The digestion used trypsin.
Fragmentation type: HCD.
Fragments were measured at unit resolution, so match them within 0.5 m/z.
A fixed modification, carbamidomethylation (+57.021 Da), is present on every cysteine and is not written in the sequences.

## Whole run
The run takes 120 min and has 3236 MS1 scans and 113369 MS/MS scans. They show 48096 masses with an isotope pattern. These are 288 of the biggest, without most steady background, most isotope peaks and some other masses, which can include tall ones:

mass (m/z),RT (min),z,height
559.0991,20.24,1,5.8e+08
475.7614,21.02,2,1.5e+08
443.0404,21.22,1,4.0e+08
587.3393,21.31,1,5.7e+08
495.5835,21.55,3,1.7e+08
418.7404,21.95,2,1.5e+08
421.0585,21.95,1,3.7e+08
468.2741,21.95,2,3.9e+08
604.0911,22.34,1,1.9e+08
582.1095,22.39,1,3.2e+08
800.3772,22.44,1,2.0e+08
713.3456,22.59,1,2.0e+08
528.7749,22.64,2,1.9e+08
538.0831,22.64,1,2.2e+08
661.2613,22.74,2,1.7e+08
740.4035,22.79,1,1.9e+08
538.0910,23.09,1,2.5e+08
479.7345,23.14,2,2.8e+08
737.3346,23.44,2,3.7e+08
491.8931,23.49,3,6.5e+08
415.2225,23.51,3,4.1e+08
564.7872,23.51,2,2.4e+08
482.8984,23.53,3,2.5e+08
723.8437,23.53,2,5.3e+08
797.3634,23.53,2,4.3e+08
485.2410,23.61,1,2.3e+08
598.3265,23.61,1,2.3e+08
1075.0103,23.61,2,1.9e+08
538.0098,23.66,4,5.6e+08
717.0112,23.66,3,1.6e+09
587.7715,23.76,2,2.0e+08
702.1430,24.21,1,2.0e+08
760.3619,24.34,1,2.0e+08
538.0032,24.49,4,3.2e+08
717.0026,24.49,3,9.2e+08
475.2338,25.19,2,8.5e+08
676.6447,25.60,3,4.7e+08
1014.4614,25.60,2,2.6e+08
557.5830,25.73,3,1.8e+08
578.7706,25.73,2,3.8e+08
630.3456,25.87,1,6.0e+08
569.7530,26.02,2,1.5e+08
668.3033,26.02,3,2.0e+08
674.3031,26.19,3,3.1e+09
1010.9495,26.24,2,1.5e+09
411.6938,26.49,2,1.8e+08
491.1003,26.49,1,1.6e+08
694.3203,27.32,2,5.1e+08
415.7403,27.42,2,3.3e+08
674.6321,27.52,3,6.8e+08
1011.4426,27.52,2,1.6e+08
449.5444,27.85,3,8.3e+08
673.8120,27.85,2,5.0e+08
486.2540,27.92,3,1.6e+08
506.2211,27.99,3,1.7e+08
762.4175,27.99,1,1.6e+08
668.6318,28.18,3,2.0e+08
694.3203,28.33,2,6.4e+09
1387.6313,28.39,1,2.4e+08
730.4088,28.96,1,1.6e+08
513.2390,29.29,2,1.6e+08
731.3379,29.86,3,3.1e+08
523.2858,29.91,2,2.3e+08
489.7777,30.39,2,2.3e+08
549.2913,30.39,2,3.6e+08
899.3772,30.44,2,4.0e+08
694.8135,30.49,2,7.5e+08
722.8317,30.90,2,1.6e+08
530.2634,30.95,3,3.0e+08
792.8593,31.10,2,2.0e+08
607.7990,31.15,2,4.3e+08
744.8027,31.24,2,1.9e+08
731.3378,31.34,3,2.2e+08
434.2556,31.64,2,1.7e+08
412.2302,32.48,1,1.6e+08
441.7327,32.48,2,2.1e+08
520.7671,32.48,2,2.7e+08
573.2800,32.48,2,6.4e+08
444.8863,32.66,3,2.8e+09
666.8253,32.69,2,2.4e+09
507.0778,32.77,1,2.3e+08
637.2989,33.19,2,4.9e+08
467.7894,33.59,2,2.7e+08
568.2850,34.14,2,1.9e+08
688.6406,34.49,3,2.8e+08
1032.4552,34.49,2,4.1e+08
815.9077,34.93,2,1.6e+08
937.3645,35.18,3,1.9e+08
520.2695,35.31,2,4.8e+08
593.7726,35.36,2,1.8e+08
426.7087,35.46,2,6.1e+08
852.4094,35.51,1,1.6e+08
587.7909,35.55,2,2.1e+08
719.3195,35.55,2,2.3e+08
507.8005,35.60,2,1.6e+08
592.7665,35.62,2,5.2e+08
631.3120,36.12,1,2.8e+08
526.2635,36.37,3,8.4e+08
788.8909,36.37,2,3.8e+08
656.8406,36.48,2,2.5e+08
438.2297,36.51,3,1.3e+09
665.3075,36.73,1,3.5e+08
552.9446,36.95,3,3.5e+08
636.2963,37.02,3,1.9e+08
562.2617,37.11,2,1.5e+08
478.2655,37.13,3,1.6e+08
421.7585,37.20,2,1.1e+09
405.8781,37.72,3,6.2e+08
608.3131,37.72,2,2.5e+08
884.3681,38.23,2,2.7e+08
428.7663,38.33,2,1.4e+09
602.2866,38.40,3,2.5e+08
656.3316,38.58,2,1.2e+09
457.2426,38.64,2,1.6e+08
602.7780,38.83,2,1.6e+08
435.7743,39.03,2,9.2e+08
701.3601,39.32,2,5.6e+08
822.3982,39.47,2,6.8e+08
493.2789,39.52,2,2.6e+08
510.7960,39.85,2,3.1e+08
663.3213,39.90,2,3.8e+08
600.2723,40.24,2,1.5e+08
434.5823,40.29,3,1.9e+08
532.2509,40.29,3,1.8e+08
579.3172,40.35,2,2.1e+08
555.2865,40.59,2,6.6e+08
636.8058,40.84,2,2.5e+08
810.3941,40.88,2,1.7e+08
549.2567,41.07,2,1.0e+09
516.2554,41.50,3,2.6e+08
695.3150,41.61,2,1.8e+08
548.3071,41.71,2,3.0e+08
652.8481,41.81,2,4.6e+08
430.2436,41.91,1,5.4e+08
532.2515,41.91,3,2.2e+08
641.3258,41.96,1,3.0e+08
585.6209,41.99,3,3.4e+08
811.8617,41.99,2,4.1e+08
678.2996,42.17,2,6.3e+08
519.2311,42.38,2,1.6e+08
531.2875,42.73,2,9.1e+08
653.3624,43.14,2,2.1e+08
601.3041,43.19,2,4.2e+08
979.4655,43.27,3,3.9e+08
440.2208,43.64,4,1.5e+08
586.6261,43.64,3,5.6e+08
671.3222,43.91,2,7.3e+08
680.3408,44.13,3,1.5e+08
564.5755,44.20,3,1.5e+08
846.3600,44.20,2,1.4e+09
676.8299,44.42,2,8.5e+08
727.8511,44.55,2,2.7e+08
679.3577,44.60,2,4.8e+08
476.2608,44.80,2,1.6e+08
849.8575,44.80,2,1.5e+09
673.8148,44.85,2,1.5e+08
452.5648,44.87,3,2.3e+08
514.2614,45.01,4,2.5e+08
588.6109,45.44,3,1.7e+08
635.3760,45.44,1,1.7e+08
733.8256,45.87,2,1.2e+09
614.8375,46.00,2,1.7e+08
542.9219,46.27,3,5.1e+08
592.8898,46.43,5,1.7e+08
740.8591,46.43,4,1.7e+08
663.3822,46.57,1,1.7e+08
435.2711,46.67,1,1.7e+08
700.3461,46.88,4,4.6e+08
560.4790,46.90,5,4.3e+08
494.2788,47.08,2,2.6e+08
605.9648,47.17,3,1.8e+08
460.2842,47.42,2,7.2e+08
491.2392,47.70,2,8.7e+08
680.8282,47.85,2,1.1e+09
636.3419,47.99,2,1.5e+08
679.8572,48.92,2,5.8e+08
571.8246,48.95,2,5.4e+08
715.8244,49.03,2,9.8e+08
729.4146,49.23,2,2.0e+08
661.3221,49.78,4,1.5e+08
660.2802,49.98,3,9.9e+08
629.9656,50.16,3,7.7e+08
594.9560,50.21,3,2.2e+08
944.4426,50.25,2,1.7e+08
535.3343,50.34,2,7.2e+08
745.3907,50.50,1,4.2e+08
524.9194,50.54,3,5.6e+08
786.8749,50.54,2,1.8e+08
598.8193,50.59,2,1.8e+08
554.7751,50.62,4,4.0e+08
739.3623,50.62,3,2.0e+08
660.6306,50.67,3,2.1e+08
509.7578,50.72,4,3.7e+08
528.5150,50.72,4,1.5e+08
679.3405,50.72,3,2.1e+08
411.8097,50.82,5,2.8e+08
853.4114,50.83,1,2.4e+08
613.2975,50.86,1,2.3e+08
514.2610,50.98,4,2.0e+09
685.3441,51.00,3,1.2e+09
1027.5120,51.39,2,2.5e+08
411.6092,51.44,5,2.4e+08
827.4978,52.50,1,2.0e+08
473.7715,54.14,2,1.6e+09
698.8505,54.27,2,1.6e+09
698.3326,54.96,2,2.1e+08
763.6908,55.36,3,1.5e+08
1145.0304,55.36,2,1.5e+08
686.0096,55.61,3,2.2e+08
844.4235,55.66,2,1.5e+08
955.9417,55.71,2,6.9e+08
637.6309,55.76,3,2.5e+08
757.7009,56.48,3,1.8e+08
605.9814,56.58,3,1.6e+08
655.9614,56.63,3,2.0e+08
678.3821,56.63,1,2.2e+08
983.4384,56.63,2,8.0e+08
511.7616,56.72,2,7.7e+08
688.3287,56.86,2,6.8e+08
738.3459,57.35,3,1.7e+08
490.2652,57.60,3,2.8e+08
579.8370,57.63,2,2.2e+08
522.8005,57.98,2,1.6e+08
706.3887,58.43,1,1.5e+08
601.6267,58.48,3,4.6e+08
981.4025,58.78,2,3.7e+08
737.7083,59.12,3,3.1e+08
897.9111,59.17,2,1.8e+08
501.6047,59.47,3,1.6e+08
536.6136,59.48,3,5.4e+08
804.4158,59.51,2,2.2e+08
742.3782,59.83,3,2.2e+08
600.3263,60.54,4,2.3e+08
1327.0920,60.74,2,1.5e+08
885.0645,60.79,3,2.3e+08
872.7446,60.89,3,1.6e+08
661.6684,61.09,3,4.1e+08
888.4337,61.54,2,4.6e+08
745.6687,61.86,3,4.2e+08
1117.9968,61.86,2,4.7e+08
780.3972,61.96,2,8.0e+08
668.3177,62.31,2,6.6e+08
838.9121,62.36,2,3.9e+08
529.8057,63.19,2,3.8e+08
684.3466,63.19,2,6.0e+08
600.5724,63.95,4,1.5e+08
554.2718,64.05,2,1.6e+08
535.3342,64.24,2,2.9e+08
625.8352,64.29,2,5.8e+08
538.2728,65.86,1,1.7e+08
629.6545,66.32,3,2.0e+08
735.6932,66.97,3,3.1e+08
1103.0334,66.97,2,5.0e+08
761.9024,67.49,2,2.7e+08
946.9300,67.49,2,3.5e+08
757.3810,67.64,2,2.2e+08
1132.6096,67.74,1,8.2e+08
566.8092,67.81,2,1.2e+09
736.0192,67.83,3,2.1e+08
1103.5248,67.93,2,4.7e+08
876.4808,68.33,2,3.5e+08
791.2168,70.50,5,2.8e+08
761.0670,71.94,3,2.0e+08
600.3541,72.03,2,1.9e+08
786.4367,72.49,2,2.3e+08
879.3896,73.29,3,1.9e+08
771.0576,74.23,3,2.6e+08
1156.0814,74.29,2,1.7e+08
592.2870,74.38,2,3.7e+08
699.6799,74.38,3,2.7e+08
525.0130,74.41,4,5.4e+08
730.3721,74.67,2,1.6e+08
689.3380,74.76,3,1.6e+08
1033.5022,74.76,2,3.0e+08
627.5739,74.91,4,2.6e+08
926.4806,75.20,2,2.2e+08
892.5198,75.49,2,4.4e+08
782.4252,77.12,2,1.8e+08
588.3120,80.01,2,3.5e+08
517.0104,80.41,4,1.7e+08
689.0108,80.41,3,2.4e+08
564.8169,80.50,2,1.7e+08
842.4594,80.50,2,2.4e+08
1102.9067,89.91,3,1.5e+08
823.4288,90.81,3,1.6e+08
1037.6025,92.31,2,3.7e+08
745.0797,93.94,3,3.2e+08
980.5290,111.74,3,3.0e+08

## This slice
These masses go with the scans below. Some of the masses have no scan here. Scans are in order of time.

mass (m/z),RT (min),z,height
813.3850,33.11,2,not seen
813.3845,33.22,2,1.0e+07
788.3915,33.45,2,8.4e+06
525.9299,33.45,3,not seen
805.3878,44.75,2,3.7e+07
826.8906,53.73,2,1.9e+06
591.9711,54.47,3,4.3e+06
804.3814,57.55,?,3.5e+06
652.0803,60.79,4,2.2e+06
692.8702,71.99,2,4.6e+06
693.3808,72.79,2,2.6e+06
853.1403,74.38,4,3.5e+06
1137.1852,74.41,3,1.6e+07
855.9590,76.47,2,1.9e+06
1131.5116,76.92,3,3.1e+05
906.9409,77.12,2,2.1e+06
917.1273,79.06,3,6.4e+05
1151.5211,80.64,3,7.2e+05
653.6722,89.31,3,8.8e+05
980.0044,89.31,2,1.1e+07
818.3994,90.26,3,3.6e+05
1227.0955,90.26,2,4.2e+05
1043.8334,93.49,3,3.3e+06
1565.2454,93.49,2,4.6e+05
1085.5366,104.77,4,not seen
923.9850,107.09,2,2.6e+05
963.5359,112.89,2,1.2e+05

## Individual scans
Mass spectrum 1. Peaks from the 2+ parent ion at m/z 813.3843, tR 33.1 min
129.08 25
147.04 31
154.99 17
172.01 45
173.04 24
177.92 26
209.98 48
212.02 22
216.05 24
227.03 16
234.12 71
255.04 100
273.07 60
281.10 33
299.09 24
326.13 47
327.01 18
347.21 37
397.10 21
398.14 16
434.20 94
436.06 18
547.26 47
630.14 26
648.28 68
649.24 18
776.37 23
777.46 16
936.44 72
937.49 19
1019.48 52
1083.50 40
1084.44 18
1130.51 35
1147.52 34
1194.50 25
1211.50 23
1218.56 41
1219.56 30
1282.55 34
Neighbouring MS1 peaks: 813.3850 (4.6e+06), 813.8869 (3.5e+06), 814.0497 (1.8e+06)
Matched peaks: y1-H2O at 129.08, y1 at 147.04, b2-NH3 at 154.99, b2 at 172.01, y2-H2O at 216.05, y2 at 234.12, b3-H2O at 255.04, b3 at 273.07, b4-H2O at 326.13, y3 at 347.21, b5-H2O at 397.10, y4 at 434.20, y5 at 547.26, y6 at 648.28, y6 13C at 649.24, y7 at 776.37, y8 at 936.44, y8 13C at 937.49, y9 at 1083.50, y9 13C at 1084.44, y10-NH3 at 1194.50, y10 at 1211.50, y11 at 1282.55
Peptide: GNTAAQM[+15.9949]CQTLSLSK
Estimated confidence: confident
Runners-up: none in contention

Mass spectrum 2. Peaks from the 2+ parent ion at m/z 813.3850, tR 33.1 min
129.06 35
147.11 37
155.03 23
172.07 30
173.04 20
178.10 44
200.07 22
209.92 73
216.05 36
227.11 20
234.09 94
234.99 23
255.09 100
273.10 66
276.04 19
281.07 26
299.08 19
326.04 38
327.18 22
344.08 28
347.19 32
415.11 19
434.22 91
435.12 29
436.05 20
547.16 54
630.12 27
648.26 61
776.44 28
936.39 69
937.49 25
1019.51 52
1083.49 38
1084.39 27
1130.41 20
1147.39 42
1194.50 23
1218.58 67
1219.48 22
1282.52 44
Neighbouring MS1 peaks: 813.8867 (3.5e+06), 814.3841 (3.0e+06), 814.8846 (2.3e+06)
Same precursor as scan 1 and at about the same time. The peaks in common include that scan's y3, y4, y5, y6, y7, y8, y9 and y11.
Matched peaks: y1-H2O at 129.06, y1 at 147.11, b2-NH3 at 155.03, b2 at 172.07, y2-H2O at 216.05, y2 at 234.09, b3-H2O at 255.09, b3 at 273.10, b4-H2O at 326.04, b4 at 344.08, y3 at 347.19, b5 at 415.11, y4 at 434.22, y4 13C at 435.12, y5 at 547.16, y6 at 648.26, y7 at 776.44, y8 at 936.39, y8 13C at 937.49, y9 at 1083.49, y9 13C at 1084.39, y10-NH3 at 1194.50, y11 at 1282.52
Peptide: GNTAAQM[+15.9949]CQTLSLSK
Estimated confidence: confident
Runners-up: none in contention

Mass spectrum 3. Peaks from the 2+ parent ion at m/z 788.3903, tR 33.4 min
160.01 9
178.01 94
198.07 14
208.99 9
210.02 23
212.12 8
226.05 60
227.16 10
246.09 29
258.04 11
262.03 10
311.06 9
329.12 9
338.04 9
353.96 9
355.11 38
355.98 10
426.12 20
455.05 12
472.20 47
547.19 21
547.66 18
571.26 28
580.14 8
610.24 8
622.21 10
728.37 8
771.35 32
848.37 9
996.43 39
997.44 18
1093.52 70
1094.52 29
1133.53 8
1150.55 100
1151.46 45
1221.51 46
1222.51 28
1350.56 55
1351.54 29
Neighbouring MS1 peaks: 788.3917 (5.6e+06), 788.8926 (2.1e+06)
Matched peaks: a2 at 198.07, b2-NH3 at 208.99, b2 at 226.05, y2 at 246.09, b3-NH3 at 338.04, b3 at 355.11, b3 13C at 355.98, b4 at 426.12, y4 at 472.20, y10++ at 547.19, y5 at 571.26, b6 at 580.14, y7 at 771.35, a9 at 848.37, y9 at 996.43, y9 13C at 997.44, y10 at 1093.52, y10 13C at 1094.52, y11-NH3 at 1133.53, y11 at 1150.55, y11 13C at 1151.46, y12 at 1221.51, y12 13C at 1222.51, y13 at 1350.56, y13 13C at 1351.54
Peptide: PQEAGPPQAEVPEAR
Estimated confidence: confident
Runners-up: none in contention

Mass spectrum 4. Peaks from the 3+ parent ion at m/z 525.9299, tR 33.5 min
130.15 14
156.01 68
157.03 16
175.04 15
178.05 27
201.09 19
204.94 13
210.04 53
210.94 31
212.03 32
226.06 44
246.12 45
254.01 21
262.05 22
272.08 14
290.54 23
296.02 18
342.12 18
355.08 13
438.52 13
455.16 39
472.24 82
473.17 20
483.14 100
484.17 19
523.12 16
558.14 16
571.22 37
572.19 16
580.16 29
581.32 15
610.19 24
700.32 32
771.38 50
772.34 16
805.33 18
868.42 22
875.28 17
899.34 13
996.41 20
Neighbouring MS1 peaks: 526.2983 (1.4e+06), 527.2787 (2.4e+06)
The same neutral mass as scan 3, in a different charge state and at about the same time. Recurring here: scan 3's b2, b3, b6, y2, y4, y5, y7 and y9.
Matched peaks: y1 at 175.04, b3++ at 178.05, b2 at 226.06, y2 at 246.12, b6++ at 290.54, b3 at 355.08, b9++ at 438.52, y4-NH3 or a5 at 455.16, y4 at 472.24, y4 13C at 473.17, b5 at 483.14, b5 13C at 484.17, y5 at 571.22, y5 13C at 572.19, b6 at 580.16, b6 13C at 581.32, y6 at 700.32, y7 at 771.38, y7 13C at 772.34, b8 at 805.33, y8 at 899.34, y9 at 996.41
Peptide: PQEAGPPQAEVPEAR
Estimated confidence: confident
Runners-up: none in contention

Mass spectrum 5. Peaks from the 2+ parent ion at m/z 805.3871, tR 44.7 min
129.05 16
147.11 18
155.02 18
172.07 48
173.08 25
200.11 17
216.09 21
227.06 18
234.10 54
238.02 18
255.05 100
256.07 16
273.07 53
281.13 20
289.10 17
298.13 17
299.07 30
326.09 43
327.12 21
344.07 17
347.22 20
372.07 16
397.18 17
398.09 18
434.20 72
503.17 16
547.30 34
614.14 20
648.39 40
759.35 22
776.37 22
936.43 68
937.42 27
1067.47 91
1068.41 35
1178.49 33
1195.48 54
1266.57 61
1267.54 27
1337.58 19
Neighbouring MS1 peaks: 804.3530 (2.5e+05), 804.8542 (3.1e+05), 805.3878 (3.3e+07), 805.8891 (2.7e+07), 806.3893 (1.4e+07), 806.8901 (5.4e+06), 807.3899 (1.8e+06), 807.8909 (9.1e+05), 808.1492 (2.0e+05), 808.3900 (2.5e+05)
Against scan 1, the neutral mass is about 15.99 Da lighter. The peaks in common include that scan's y1, y2, y3, y4, y5, y6, y7 and y8. Moved by the same mass: that scan's y9 to 1067.47, y10 to 1195.48, y11 to 1266.57.
Matched peaks: y1-H2O at 129.05, y1 at 147.11, b2-NH3 at 155.02, b2 at 172.07, y2-H2O at 216.09, y2 at 234.10, b3-H2O at 255.05, b3 at 273.07, b4-H2O at 326.09, b4 at 344.07, y3 at 347.22, b5-H2O at 397.18, b5-NH3 at 398.09, y4 at 434.20, y5 at 547.30, y6 at 648.39, y7-NH3 at 759.35, y7 at 776.37, y8 at 936.43, y8 13C at 937.42, y9 at 1067.47, y9 13C at 1068.41, y10-NH3 at 1178.49, y10 at 1195.48, y11 at 1266.57, y11 13C at 1267.54, y12 at 1337.58
Peptide: GNTAAQMCQTLSLSK
Estimated confidence: confident
Runners-up: none in contention

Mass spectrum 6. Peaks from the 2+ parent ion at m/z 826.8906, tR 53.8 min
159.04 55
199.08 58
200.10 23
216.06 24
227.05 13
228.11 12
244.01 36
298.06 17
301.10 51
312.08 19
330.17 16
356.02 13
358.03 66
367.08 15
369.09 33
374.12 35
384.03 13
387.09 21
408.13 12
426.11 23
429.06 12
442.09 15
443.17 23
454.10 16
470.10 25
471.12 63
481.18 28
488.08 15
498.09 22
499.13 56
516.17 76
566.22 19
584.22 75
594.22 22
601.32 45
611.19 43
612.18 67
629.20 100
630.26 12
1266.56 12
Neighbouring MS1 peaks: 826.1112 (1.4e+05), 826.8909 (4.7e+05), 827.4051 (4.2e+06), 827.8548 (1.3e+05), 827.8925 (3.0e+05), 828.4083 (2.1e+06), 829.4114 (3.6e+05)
Matched peaks: none
Peptide: unassigned

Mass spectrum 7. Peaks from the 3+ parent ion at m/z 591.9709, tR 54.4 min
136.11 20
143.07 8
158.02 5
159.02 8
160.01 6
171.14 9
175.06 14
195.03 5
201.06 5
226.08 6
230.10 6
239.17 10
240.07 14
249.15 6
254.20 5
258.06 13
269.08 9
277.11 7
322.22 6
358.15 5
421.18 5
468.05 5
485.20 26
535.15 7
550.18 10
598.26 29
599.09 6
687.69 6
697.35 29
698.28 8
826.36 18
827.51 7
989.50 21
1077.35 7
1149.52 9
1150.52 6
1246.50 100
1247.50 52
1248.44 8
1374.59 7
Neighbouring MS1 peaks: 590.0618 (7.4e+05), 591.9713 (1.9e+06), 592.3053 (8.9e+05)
Matched peaks: immonium Y at 136.11, a2 at 143.07, y1-NH3 at 158.02, b2 at 171.14, y1 at 175.06, b3-H2O at 254.20, y2 at 322.22, y3 at 485.20, y4 at 598.26, y4 13C at 599.09, y10++ at 687.69, y5 at 697.35, y5 13C at 698.28, y6 at 826.36, y6 13C at 827.51, y7 at 989.50, b9 at 1077.35, y8 at 1149.52, y8 13C at 1150.52, y9 at 1246.50, y9 13C at 1247.50, y10 at 1374.59
Peptide: LGTQKPCYEVIYFR
Estimated confidence: confident
Runners-up: none in contention

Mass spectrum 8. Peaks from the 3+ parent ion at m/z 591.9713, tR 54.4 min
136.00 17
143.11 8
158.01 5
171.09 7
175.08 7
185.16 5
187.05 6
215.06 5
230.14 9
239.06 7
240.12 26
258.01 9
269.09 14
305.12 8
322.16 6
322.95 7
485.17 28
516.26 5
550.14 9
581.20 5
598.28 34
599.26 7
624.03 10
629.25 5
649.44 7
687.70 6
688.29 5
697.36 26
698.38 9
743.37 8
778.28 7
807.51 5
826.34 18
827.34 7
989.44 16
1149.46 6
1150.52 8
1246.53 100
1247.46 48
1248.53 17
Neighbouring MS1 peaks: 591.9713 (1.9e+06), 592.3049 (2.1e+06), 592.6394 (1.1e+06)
Same precursor as scan 7 and at about the same time. Shared peaks include scan 7's y3, y4, y5, y6, y7, y8, y9 and y10++.
Matched peaks: immonium Y at 136.00, a2 at 143.11, y1-NH3 at 158.01, b2 at 171.09, y1 at 175.08, y2-NH3 at 305.12, y2 at 322.16, y3 at 485.17, y4-NH3 at 581.20, y4 at 598.28, y4 13C at 599.26, y9++ at 624.03, y10++ at 687.70, y5 at 697.36, y5 13C at 698.38, y11-NH3++ or y11-H2O++ at 743.37, y6 at 826.34, y6 13C at 827.34, y7 at 989.44, y8 at 1149.46, y9 at 1246.53, y9 13C at 1247.46
Peptide: LGTQKPCYEVIYFR
Estimated confidence: confident
Runners-up: none in contention

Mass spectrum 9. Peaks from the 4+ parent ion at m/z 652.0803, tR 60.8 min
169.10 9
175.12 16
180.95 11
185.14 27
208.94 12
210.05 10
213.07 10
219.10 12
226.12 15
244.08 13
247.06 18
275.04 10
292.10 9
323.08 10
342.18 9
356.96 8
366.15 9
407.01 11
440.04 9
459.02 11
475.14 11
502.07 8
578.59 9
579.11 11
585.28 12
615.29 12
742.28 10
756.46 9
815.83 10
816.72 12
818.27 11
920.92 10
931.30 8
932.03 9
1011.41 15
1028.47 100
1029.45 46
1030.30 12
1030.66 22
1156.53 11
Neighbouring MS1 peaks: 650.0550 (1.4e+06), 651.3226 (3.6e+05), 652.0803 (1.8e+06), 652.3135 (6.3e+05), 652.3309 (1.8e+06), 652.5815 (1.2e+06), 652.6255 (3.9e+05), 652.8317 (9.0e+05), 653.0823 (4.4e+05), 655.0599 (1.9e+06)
Matched peaks: y1 at 175.12, a2 at 185.14, b2 at 213.07, b3 at 342.18, y3-NH3 at 366.15, b5 at 585.28, y12++ at 742.28, y13++ at 815.83, y6 at 818.27, y7 at 931.30, y8-NH3 or y16++ at 1011.41, y8 at 1028.47, y8 13C at 1029.45, y9 at 1156.53
Peptide: VLENEYQVFVNNKPICQFAHR
Estimated confidence: confident
Runners-up: none in contention

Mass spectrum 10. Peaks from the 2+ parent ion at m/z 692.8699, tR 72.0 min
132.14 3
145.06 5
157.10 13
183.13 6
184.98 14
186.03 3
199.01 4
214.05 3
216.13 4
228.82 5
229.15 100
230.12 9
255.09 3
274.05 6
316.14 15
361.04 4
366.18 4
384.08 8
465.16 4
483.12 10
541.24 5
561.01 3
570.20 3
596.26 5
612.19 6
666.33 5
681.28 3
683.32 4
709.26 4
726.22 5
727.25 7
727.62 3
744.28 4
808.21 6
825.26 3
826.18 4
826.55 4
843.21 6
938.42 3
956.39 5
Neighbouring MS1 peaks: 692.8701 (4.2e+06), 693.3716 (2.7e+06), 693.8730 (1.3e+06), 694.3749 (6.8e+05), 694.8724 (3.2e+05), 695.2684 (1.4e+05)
Matched peaks: y1 at 132.14, b2 at 145.06, y2 at 229.15, b3 at 274.05, y3 at 316.14, b4 at 361.04, b6-H2O at 541.24, b7-H2O at 612.19, b8-H2O at 726.22, b8-NH3 at 727.25, b8 at 744.28, b9-H2O at 825.26, y8 at 826.55, b9 at 843.21, b10-H2O at 938.42, b10 at 956.39
Peptide: SGESPTANVLLSPL
Estimated confidence: confident
Runners-up: none in contention

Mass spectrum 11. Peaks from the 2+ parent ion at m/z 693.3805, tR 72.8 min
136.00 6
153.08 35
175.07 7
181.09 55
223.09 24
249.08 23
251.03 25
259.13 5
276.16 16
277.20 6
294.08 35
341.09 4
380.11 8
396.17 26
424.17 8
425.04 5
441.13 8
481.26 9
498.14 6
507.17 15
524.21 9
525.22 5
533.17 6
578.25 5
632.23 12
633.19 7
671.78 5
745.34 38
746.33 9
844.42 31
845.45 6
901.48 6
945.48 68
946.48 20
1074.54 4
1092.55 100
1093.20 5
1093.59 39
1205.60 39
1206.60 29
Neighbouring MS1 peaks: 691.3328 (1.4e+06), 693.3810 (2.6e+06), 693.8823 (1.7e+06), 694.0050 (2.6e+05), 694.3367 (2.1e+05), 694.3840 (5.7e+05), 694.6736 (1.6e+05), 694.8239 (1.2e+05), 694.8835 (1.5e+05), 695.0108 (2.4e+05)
Matched peaks: a1 at 153.08, y1 at 175.07, b1 at 181.09, y2-NH3 at 259.13, y2 or b2-H2O at 276.16, b2 at 294.08, b3-NH3 at 424.17, b3 at 441.13, b4-H2O at 524.21, y4 at 533.17, y5 at 632.23, y6 at 745.34, y6 13C at 746.33, y7 at 844.42, y7 13C at 845.45, y8 at 945.48, y8 13C at 946.48, y9-H2O at 1074.54, y9 at 1092.55, y10 at 1205.60, y10 13C at 1206.60
Peptide: [+43.0058]-HLFTVLVQETR
Estimated confidence: probable
Runners-up: none in contention

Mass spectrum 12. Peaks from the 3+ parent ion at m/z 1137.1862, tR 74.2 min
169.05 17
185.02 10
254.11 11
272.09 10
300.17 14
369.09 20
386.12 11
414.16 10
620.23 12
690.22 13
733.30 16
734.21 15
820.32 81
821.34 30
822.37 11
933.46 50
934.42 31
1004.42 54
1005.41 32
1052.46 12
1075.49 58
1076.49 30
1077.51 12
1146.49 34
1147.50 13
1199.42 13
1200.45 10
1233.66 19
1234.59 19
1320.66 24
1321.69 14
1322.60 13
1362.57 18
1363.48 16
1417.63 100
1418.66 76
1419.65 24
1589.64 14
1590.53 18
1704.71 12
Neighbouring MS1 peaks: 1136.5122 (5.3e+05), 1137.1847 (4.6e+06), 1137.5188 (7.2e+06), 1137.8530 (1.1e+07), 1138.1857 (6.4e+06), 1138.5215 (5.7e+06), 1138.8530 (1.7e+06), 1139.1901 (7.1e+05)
Matched peaks: b2-H2O at 185.02, a3 at 272.09, b3 at 300.17, y5 at 620.23, y6 at 733.30, y7 at 820.32, y7 13C at 821.34, y8 at 933.46, y8 13C at 934.42, y9 at 1004.42, y9 13C at 1005.41, b10 at 1052.46, y10 at 1075.49, y10 13C at 1076.49, y11 at 1146.49, y11 13C at 1147.50, b11 at 1199.42, b11 13C at 1200.45, y12 at 1233.66, y13 at 1320.66, y13 13C at 1321.69, b12 at 1362.57, y14 at 1417.63, y14 13C at 1418.66, y16 or b15-H2O at 1589.64
Peptide: SDPVGDLAHCFYSGTVNGDPSSAAALSLCEGVR
Estimated confidence: confident
Runners-up: none in contention

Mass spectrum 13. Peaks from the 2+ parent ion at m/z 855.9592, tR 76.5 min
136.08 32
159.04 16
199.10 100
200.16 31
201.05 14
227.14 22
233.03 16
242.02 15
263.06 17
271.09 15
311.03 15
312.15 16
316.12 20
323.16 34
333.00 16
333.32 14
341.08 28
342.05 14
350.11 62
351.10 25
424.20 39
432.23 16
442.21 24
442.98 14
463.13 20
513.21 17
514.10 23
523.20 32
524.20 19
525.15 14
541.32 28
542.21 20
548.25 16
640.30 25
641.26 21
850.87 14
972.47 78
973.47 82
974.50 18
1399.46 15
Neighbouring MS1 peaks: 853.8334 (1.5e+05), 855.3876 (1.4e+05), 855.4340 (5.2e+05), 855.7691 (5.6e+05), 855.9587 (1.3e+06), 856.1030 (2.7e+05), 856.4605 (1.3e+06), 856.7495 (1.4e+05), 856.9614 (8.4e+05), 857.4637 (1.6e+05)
Matched peaks: immonium Y at 136.08, immonium W at 159.04, a2 at 199.10, b2 at 227.14, y2-NH3 at 316.12, y2 at 333.00, y3 at 432.23, y4-H2O at 513.21, a5 at 548.25, y9 at 972.47
Peptide: LISDFYPGSVTVVWK
Estimated confidence: likely
Runners-up: none in contention

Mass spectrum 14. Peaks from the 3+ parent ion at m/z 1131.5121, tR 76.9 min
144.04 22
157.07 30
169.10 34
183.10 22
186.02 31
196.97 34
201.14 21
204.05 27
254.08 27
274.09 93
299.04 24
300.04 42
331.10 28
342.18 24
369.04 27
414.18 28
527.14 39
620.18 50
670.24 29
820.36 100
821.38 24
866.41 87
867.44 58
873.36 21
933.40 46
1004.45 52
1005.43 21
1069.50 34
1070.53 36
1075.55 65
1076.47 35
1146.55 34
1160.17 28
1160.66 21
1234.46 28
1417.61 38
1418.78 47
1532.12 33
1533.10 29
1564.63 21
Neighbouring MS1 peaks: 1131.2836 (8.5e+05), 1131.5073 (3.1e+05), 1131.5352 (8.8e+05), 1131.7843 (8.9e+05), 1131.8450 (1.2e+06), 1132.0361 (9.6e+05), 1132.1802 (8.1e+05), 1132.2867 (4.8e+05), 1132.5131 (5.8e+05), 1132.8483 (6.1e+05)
Matched peaks: y1-H2O at 157.07, y2 at 274.09, b3 at 300.04, y3 at 331.10, b10++ at 527.14, y5 at 620.18, y7 at 820.36, y7 13C at 821.38, y8 at 933.40, y9 at 1004.45, y9 13C at 1005.43, y10 at 1075.55, y10 13C at 1076.47, y11 at 1146.55, y14 at 1417.61, b30++ at 1532.12
Peptide: SDPVGDLAHCFYSGTVN[-17.0265]GDPSSAAALSLCEGVR
Estimated confidence: unlikely
Runners-up: none in contention

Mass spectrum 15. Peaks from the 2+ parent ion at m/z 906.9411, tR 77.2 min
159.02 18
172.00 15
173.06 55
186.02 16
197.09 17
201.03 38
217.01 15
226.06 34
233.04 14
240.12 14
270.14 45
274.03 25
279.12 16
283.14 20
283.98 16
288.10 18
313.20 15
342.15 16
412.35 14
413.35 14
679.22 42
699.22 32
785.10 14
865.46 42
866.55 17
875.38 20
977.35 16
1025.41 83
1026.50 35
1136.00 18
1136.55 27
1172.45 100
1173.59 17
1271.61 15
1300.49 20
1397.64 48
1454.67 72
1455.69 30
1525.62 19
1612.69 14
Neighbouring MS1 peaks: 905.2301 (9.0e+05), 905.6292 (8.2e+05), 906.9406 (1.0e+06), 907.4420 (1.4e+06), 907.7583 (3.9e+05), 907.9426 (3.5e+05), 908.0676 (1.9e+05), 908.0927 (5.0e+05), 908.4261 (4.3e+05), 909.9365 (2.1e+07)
Matched peaks: a2 at 173.06, b2 at 201.03, b3-H2O at 270.14, y2 at 279.12, b3 at 288.10, y5 at 679.22, y11++ at 699.22, y7 at 865.46, y7 13C at 866.55, y8 at 1025.41, y8 13C at 1026.50, y9 at 1172.45, y9 13C at 1173.59, y10 at 1300.49, y11 at 1397.64, y12 at 1454.67, y12 13C at 1455.69, y13 at 1525.62, y14 at 1612.69
Peptide: SLSAGPQFCADRPFLF
Estimated confidence: confident
Runners-up: none in contention

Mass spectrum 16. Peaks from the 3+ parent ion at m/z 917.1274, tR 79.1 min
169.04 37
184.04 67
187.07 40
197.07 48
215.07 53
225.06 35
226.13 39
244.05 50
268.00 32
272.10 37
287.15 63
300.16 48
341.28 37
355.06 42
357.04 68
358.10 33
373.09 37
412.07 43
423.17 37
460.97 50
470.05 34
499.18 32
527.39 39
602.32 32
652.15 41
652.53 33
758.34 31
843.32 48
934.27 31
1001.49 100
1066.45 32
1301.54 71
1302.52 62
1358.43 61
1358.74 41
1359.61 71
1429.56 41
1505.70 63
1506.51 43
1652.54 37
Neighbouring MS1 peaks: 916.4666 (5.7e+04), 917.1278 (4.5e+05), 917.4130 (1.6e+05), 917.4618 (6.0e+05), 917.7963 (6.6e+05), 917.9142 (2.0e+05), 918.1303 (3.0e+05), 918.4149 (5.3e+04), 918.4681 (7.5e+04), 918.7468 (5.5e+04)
Matched peaks: y2-H2O at 226.13, y2 at 244.05, b5-H2O at 412.07, b6-H2O at 499.18, y5 at 602.32, y7 at 843.32, y17++ at 934.27, y9 at 1001.49, y12 at 1301.54, y12 13C at 1302.52, y13 at 1358.43, y14 at 1505.70, y14 13C at 1506.51, y15 at 1652.54
Peptide: GSGLDSPVAVTIFFGANDSALKDENPK
Estimated confidence: probable
Runners-up: none in contention

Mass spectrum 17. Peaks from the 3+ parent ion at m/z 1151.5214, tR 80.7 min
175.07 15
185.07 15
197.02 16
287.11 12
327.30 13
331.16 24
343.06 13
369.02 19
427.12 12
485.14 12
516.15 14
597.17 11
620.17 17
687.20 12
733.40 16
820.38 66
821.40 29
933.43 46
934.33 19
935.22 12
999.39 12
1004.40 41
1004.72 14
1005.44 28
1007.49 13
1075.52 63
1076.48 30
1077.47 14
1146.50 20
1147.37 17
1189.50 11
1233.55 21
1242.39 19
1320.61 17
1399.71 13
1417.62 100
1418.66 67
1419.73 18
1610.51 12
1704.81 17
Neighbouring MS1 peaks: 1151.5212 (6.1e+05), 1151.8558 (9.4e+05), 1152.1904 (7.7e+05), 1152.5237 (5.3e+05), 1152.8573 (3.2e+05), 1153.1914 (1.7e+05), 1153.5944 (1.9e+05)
Matched peaks: y1 at 175.07, y3 at 331.16, b3 at 343.06, b6-NH3 at 597.17, y5 at 620.17, y6 at 733.40, y7 at 820.38, y7 13C at 821.40, y8 at 933.43, y8 13C at 934.33, y9 at 1004.40, y29+++ at 1004.72, y10 at 1075.52, y10 13C at 1076.48, y11 at 1146.50, y11 13C at 1147.37, b23++ at 1189.50, y12 at 1233.55, b11 at 1242.39, y13 at 1320.61, y14-H2O at 1399.71, y14 at 1417.62, y14 13C at 1418.66
Peptide: [+43.0058]-SDPVGDLAHCFYSGTVNGDPSSAAALSLCEGVR
Estimated confidence: unlikely
Runners-up: none in contention

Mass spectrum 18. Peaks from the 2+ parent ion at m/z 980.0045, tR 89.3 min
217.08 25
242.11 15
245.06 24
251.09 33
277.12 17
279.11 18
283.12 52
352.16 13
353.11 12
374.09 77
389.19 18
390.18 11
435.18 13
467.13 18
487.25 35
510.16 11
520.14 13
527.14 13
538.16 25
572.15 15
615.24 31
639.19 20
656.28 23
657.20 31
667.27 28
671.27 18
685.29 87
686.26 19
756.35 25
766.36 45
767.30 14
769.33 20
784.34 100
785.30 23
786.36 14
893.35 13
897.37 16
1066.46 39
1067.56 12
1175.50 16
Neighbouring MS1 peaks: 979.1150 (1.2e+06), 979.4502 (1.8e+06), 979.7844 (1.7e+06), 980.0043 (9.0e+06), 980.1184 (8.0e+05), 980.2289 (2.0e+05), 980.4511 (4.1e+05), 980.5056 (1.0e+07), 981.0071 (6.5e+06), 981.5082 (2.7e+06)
Matched peaks: b2 at 251.09, y2 at 279.11, b3 at 352.16, y3-H2O at 389.19, b4 at 467.13, a5 at 510.16, b5-H2O or y4 at 520.14, b5 at 538.16, a6 at 657.20, b6-H2O at 667.27, b6 at 685.29, b6 13C at 686.26, a7 at 756.35, b7-H2O at 766.36, b7-H2O 13C at 767.30, b7 at 784.34, b7 13C at 785.30, y7 at 893.35, b10 at 1066.46, b10 13C at 1067.56, y10 at 1175.50
Peptide: LHTDAFVPGQPFELQFL
Estimated confidence: confident
Runners-up: none in contention

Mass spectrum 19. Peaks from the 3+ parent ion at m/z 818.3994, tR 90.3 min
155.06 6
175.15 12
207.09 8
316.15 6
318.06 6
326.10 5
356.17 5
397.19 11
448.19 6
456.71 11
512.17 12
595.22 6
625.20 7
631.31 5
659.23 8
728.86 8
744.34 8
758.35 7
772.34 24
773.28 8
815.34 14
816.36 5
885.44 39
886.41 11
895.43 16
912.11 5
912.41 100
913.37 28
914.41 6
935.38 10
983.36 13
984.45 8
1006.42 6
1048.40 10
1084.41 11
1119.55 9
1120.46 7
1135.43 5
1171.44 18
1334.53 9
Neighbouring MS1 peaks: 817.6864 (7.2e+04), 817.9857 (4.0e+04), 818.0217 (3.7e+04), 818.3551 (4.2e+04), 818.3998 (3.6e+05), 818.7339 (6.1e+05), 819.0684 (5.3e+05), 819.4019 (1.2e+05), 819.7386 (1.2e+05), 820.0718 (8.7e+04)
Matched peaks: y1 at 175.15, y3 at 448.19, y7++ at 456.71, y4 at 595.22, b6 at 625.20, y11-NH3++ or y11-H2O++ at 659.23, a7 at 744.34, y5 at 758.35, b7 at 772.34, b7 13C at 773.28, y6 at 815.34, y6 13C at 816.36, b8 at 885.44, b8 13C at 886.41, y7-NH3 at 895.43, y7 at 912.41, y7 13C at 913.37, y8 at 983.36, y8 13C at 984.45, b9 at 1048.40, y9 at 1084.41, b10 at 1119.55, b10 13C at 1120.46, y10 at 1171.44, y11 at 1334.53
Peptide: IPVEADFLYAYSTAPGYFSWR
Estimated confidence: confident
Runners-up: none in contention

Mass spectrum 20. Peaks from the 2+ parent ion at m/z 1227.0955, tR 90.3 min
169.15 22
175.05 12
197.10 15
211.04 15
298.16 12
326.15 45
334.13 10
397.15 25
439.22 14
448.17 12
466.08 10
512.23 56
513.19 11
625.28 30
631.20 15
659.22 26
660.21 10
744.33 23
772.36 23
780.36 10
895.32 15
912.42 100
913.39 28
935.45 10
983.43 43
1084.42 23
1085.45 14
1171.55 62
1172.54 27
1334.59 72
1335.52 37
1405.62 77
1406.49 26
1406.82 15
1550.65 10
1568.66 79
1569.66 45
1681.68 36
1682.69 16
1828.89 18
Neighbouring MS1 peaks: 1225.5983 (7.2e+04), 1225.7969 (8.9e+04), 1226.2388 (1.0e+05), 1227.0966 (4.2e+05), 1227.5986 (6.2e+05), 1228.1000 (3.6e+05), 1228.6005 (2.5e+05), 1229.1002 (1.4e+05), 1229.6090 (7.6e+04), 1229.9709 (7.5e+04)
The same neutral mass as scan 19, at another charge and at about the same time. The peaks in common include that scan's b7, y1, y3, y7, y8, y9, y10 and y11.
Matched peaks: y1 at 175.05, b2 at 211.04, b4 at 439.22, y3 at 448.17, b6 at 625.28, a7 at 744.33, b7 at 772.36, y7-NH3 at 895.32, y7 at 912.42, y7 13C at 913.39, y8 at 983.43, y9 at 1084.42, y9 13C at 1085.45, y10 at 1171.55, y10 13C at 1172.54, y11 at 1334.59, y11 13C at 1335.52, y12 at 1405.62, y12 13C at 1406.49, y13-H2O at 1550.65, y13 at 1568.66, y13 13C at 1569.66, y14 at 1681.68, y14 13C at 1682.69, y15 at 1828.89
Peptide: IPVEADFLYAYSTAPGYFSWR
Estimated confidence: confident
Runners-up: none in contention

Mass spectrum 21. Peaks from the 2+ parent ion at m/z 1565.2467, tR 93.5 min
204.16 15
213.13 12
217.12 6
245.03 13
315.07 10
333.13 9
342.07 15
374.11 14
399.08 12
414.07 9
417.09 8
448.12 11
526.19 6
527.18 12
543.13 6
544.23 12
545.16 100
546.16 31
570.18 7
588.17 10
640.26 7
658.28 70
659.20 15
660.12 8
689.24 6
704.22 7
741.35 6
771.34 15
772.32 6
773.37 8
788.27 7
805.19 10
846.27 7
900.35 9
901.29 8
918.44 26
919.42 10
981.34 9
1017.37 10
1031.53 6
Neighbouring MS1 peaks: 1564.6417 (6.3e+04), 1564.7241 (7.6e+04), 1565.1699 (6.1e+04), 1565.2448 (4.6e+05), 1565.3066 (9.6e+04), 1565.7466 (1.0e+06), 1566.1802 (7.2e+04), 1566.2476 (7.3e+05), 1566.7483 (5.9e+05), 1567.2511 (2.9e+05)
Matched peaks: y2 at 204.16, a2 at 217.12, b2 at 245.03, y3-H2O at 315.07, y3 at 333.13, b3 at 374.11, y4 at 448.12, b5-H2O at 526.19, y5-H2O or b5-NH3 at 527.18, b5 at 544.23, y5 at 545.16, y5 13C at 546.16, y6-H2O at 640.26, y6 at 658.28, y6 13C at 659.20, b6 at 704.22, y7 at 771.34, y7 13C at 772.32, b7-NH3 at 788.27, b7 at 805.19, b8-H2O at 900.35, y8 at 918.44, y8 13C at 919.42, b9 at 1017.37, y9 at 1031.53
Peptide: DEELGCTLVELTYTSNDSALFILPDEGK
Estimated confidence: confident
Runners-up: none in contention

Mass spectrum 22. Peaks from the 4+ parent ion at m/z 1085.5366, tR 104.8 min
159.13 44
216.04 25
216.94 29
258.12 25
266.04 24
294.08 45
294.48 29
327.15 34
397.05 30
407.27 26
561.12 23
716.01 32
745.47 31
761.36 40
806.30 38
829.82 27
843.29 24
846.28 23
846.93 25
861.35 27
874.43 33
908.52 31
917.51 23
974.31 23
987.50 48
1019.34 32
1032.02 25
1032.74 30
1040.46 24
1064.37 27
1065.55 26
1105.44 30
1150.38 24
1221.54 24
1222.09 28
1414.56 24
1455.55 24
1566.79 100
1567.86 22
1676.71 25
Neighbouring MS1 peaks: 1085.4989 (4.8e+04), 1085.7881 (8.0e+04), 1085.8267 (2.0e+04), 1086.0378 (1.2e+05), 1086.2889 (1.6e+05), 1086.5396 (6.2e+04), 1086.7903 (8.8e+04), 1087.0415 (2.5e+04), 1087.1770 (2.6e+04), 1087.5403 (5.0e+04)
Matched peaks: immonium W at 159.13, b2 at 216.04, y2 at 294.08, y3 at 407.27, b7 at 761.36, b8 at 874.43, b9 at 987.50, y18++ at 1032.02, y19++ or y9-NH3 at 1105.44, y21++ at 1222.09, b13-H2O at 1414.56, y13 at 1566.79, y13 13C at 1567.86, y28++ at 1676.71
Peptide: TNFDPSVLLPSCTDYWAYFGSLTHPPLHESVTWIIFK
Estimated confidence: probable
Runners-up: none in contention

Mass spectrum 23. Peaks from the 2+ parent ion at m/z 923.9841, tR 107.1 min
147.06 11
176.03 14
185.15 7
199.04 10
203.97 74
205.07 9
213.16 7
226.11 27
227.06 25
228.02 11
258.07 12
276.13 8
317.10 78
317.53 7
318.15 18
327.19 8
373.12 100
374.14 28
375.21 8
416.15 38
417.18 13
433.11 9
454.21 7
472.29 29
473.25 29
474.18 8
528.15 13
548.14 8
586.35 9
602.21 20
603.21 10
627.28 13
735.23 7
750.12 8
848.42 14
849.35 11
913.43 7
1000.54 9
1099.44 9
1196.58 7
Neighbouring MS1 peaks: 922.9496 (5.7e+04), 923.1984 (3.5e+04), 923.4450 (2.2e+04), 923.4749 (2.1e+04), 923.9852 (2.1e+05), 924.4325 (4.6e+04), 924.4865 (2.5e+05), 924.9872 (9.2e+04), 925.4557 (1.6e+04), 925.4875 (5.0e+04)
Matched peaks: y1 at 147.06, a1 at 176.03, b1 at 203.97, y2-H2O at 258.07, y2 at 276.13, b2 at 317.10, y3 at 373.12, y3 13C at 374.14, b3 at 416.15, b3 13C at 417.18, y4-H2O at 454.21, y4 at 472.29, b5 at 602.21, b5 13C at 603.21, b7 at 848.42
Peptide: [+43.0058]-CLVGEFVSDVLLVPEK
Estimated confidence: probable
Runners-up: none in contention

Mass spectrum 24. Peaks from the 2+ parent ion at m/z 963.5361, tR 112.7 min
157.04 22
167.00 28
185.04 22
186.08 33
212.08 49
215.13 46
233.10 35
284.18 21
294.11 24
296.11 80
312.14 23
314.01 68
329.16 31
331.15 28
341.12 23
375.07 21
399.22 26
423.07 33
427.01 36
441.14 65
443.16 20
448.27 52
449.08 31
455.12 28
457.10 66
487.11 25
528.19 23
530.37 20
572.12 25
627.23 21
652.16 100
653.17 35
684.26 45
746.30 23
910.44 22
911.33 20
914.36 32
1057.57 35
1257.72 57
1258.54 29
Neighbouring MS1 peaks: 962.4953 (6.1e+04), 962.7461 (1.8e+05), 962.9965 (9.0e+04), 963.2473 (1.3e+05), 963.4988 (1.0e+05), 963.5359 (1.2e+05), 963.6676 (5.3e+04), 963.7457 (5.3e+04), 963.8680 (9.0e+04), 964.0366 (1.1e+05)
Matched peaks: a2 at 215.13, y2 at 294.11, a3 at 312.14, a4 at 399.22, b4 at 427.01, y3 at 457.10, y4 at 528.19, y5 at 627.23, y6 at 684.26, y8 at 910.44, y9 at 1057.57, y11 at 1257.72, y11 13C at 1258.54
Peptide: ELPSEISIFLLGVAYFK
Estimated confidence: confident
Runners-up: none in contention

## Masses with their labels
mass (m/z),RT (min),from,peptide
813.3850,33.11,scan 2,GNTAAQM[+15.9949]CQTLSLSK
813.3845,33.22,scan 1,GNTAAQM[+15.9949]CQTLSLSK
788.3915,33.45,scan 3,PQEAGPPQAEVPEAR
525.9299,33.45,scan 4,PQEAGPPQAEVPEAR
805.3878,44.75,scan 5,GNTAAQMCQTLSLSK
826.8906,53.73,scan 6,not assigned
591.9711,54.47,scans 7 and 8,LGTQKPCYEVIYFR
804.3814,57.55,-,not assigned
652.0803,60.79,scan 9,VLENEYQVFVNNKPICQFAHR
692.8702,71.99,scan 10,SGESPTANVLLSPL
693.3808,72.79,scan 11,[+43.0058]-HLFTVLVQETR
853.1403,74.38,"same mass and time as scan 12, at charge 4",SDPVGDLAHCFYSGTVNGDPSSAAALSLCEGVR
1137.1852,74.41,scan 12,SDPVGDLAHCFYSGTVNGDPSSAAALSLCEGVR
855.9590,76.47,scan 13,LISDFYPGSVTVVWK (uncertain)
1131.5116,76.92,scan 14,SDPVGDLAHCFYSGTVN[-17.0265]GDPSSAAALSLCEGVR (only a guess)
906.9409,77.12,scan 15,SLSAGPQFCADRPFLF
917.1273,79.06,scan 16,GSGLDSPVAVTIFFGANDSALKDENPK
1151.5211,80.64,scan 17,[+43.0058]-SDPVGDLAHCFYSGTVNGDPSSAAALSLCEGVR (only a guess)
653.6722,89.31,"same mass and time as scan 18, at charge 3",LHTDAFVPGQPFELQFL
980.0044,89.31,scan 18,LHTDAFVPGQPFELQFL
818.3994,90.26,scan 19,IPVEADFLYAYSTAPGYFSWR
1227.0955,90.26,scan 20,IPVEADFLYAYSTAPGYFSWR
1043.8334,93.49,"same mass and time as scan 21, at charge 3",DEELGCTLVELTYTSNDSALFILPDEGK
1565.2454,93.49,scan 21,DEELGCTLVELTYTSNDSALFILPDEGK
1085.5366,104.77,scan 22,TNFDPSVLLPSCTDYWAYFGSLTHPPLHESVTWIIFK
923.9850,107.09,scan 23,[+43.0058]-CLVGEFVSDVLLVPEK
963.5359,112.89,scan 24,ELPSEISIFLLGVAYFK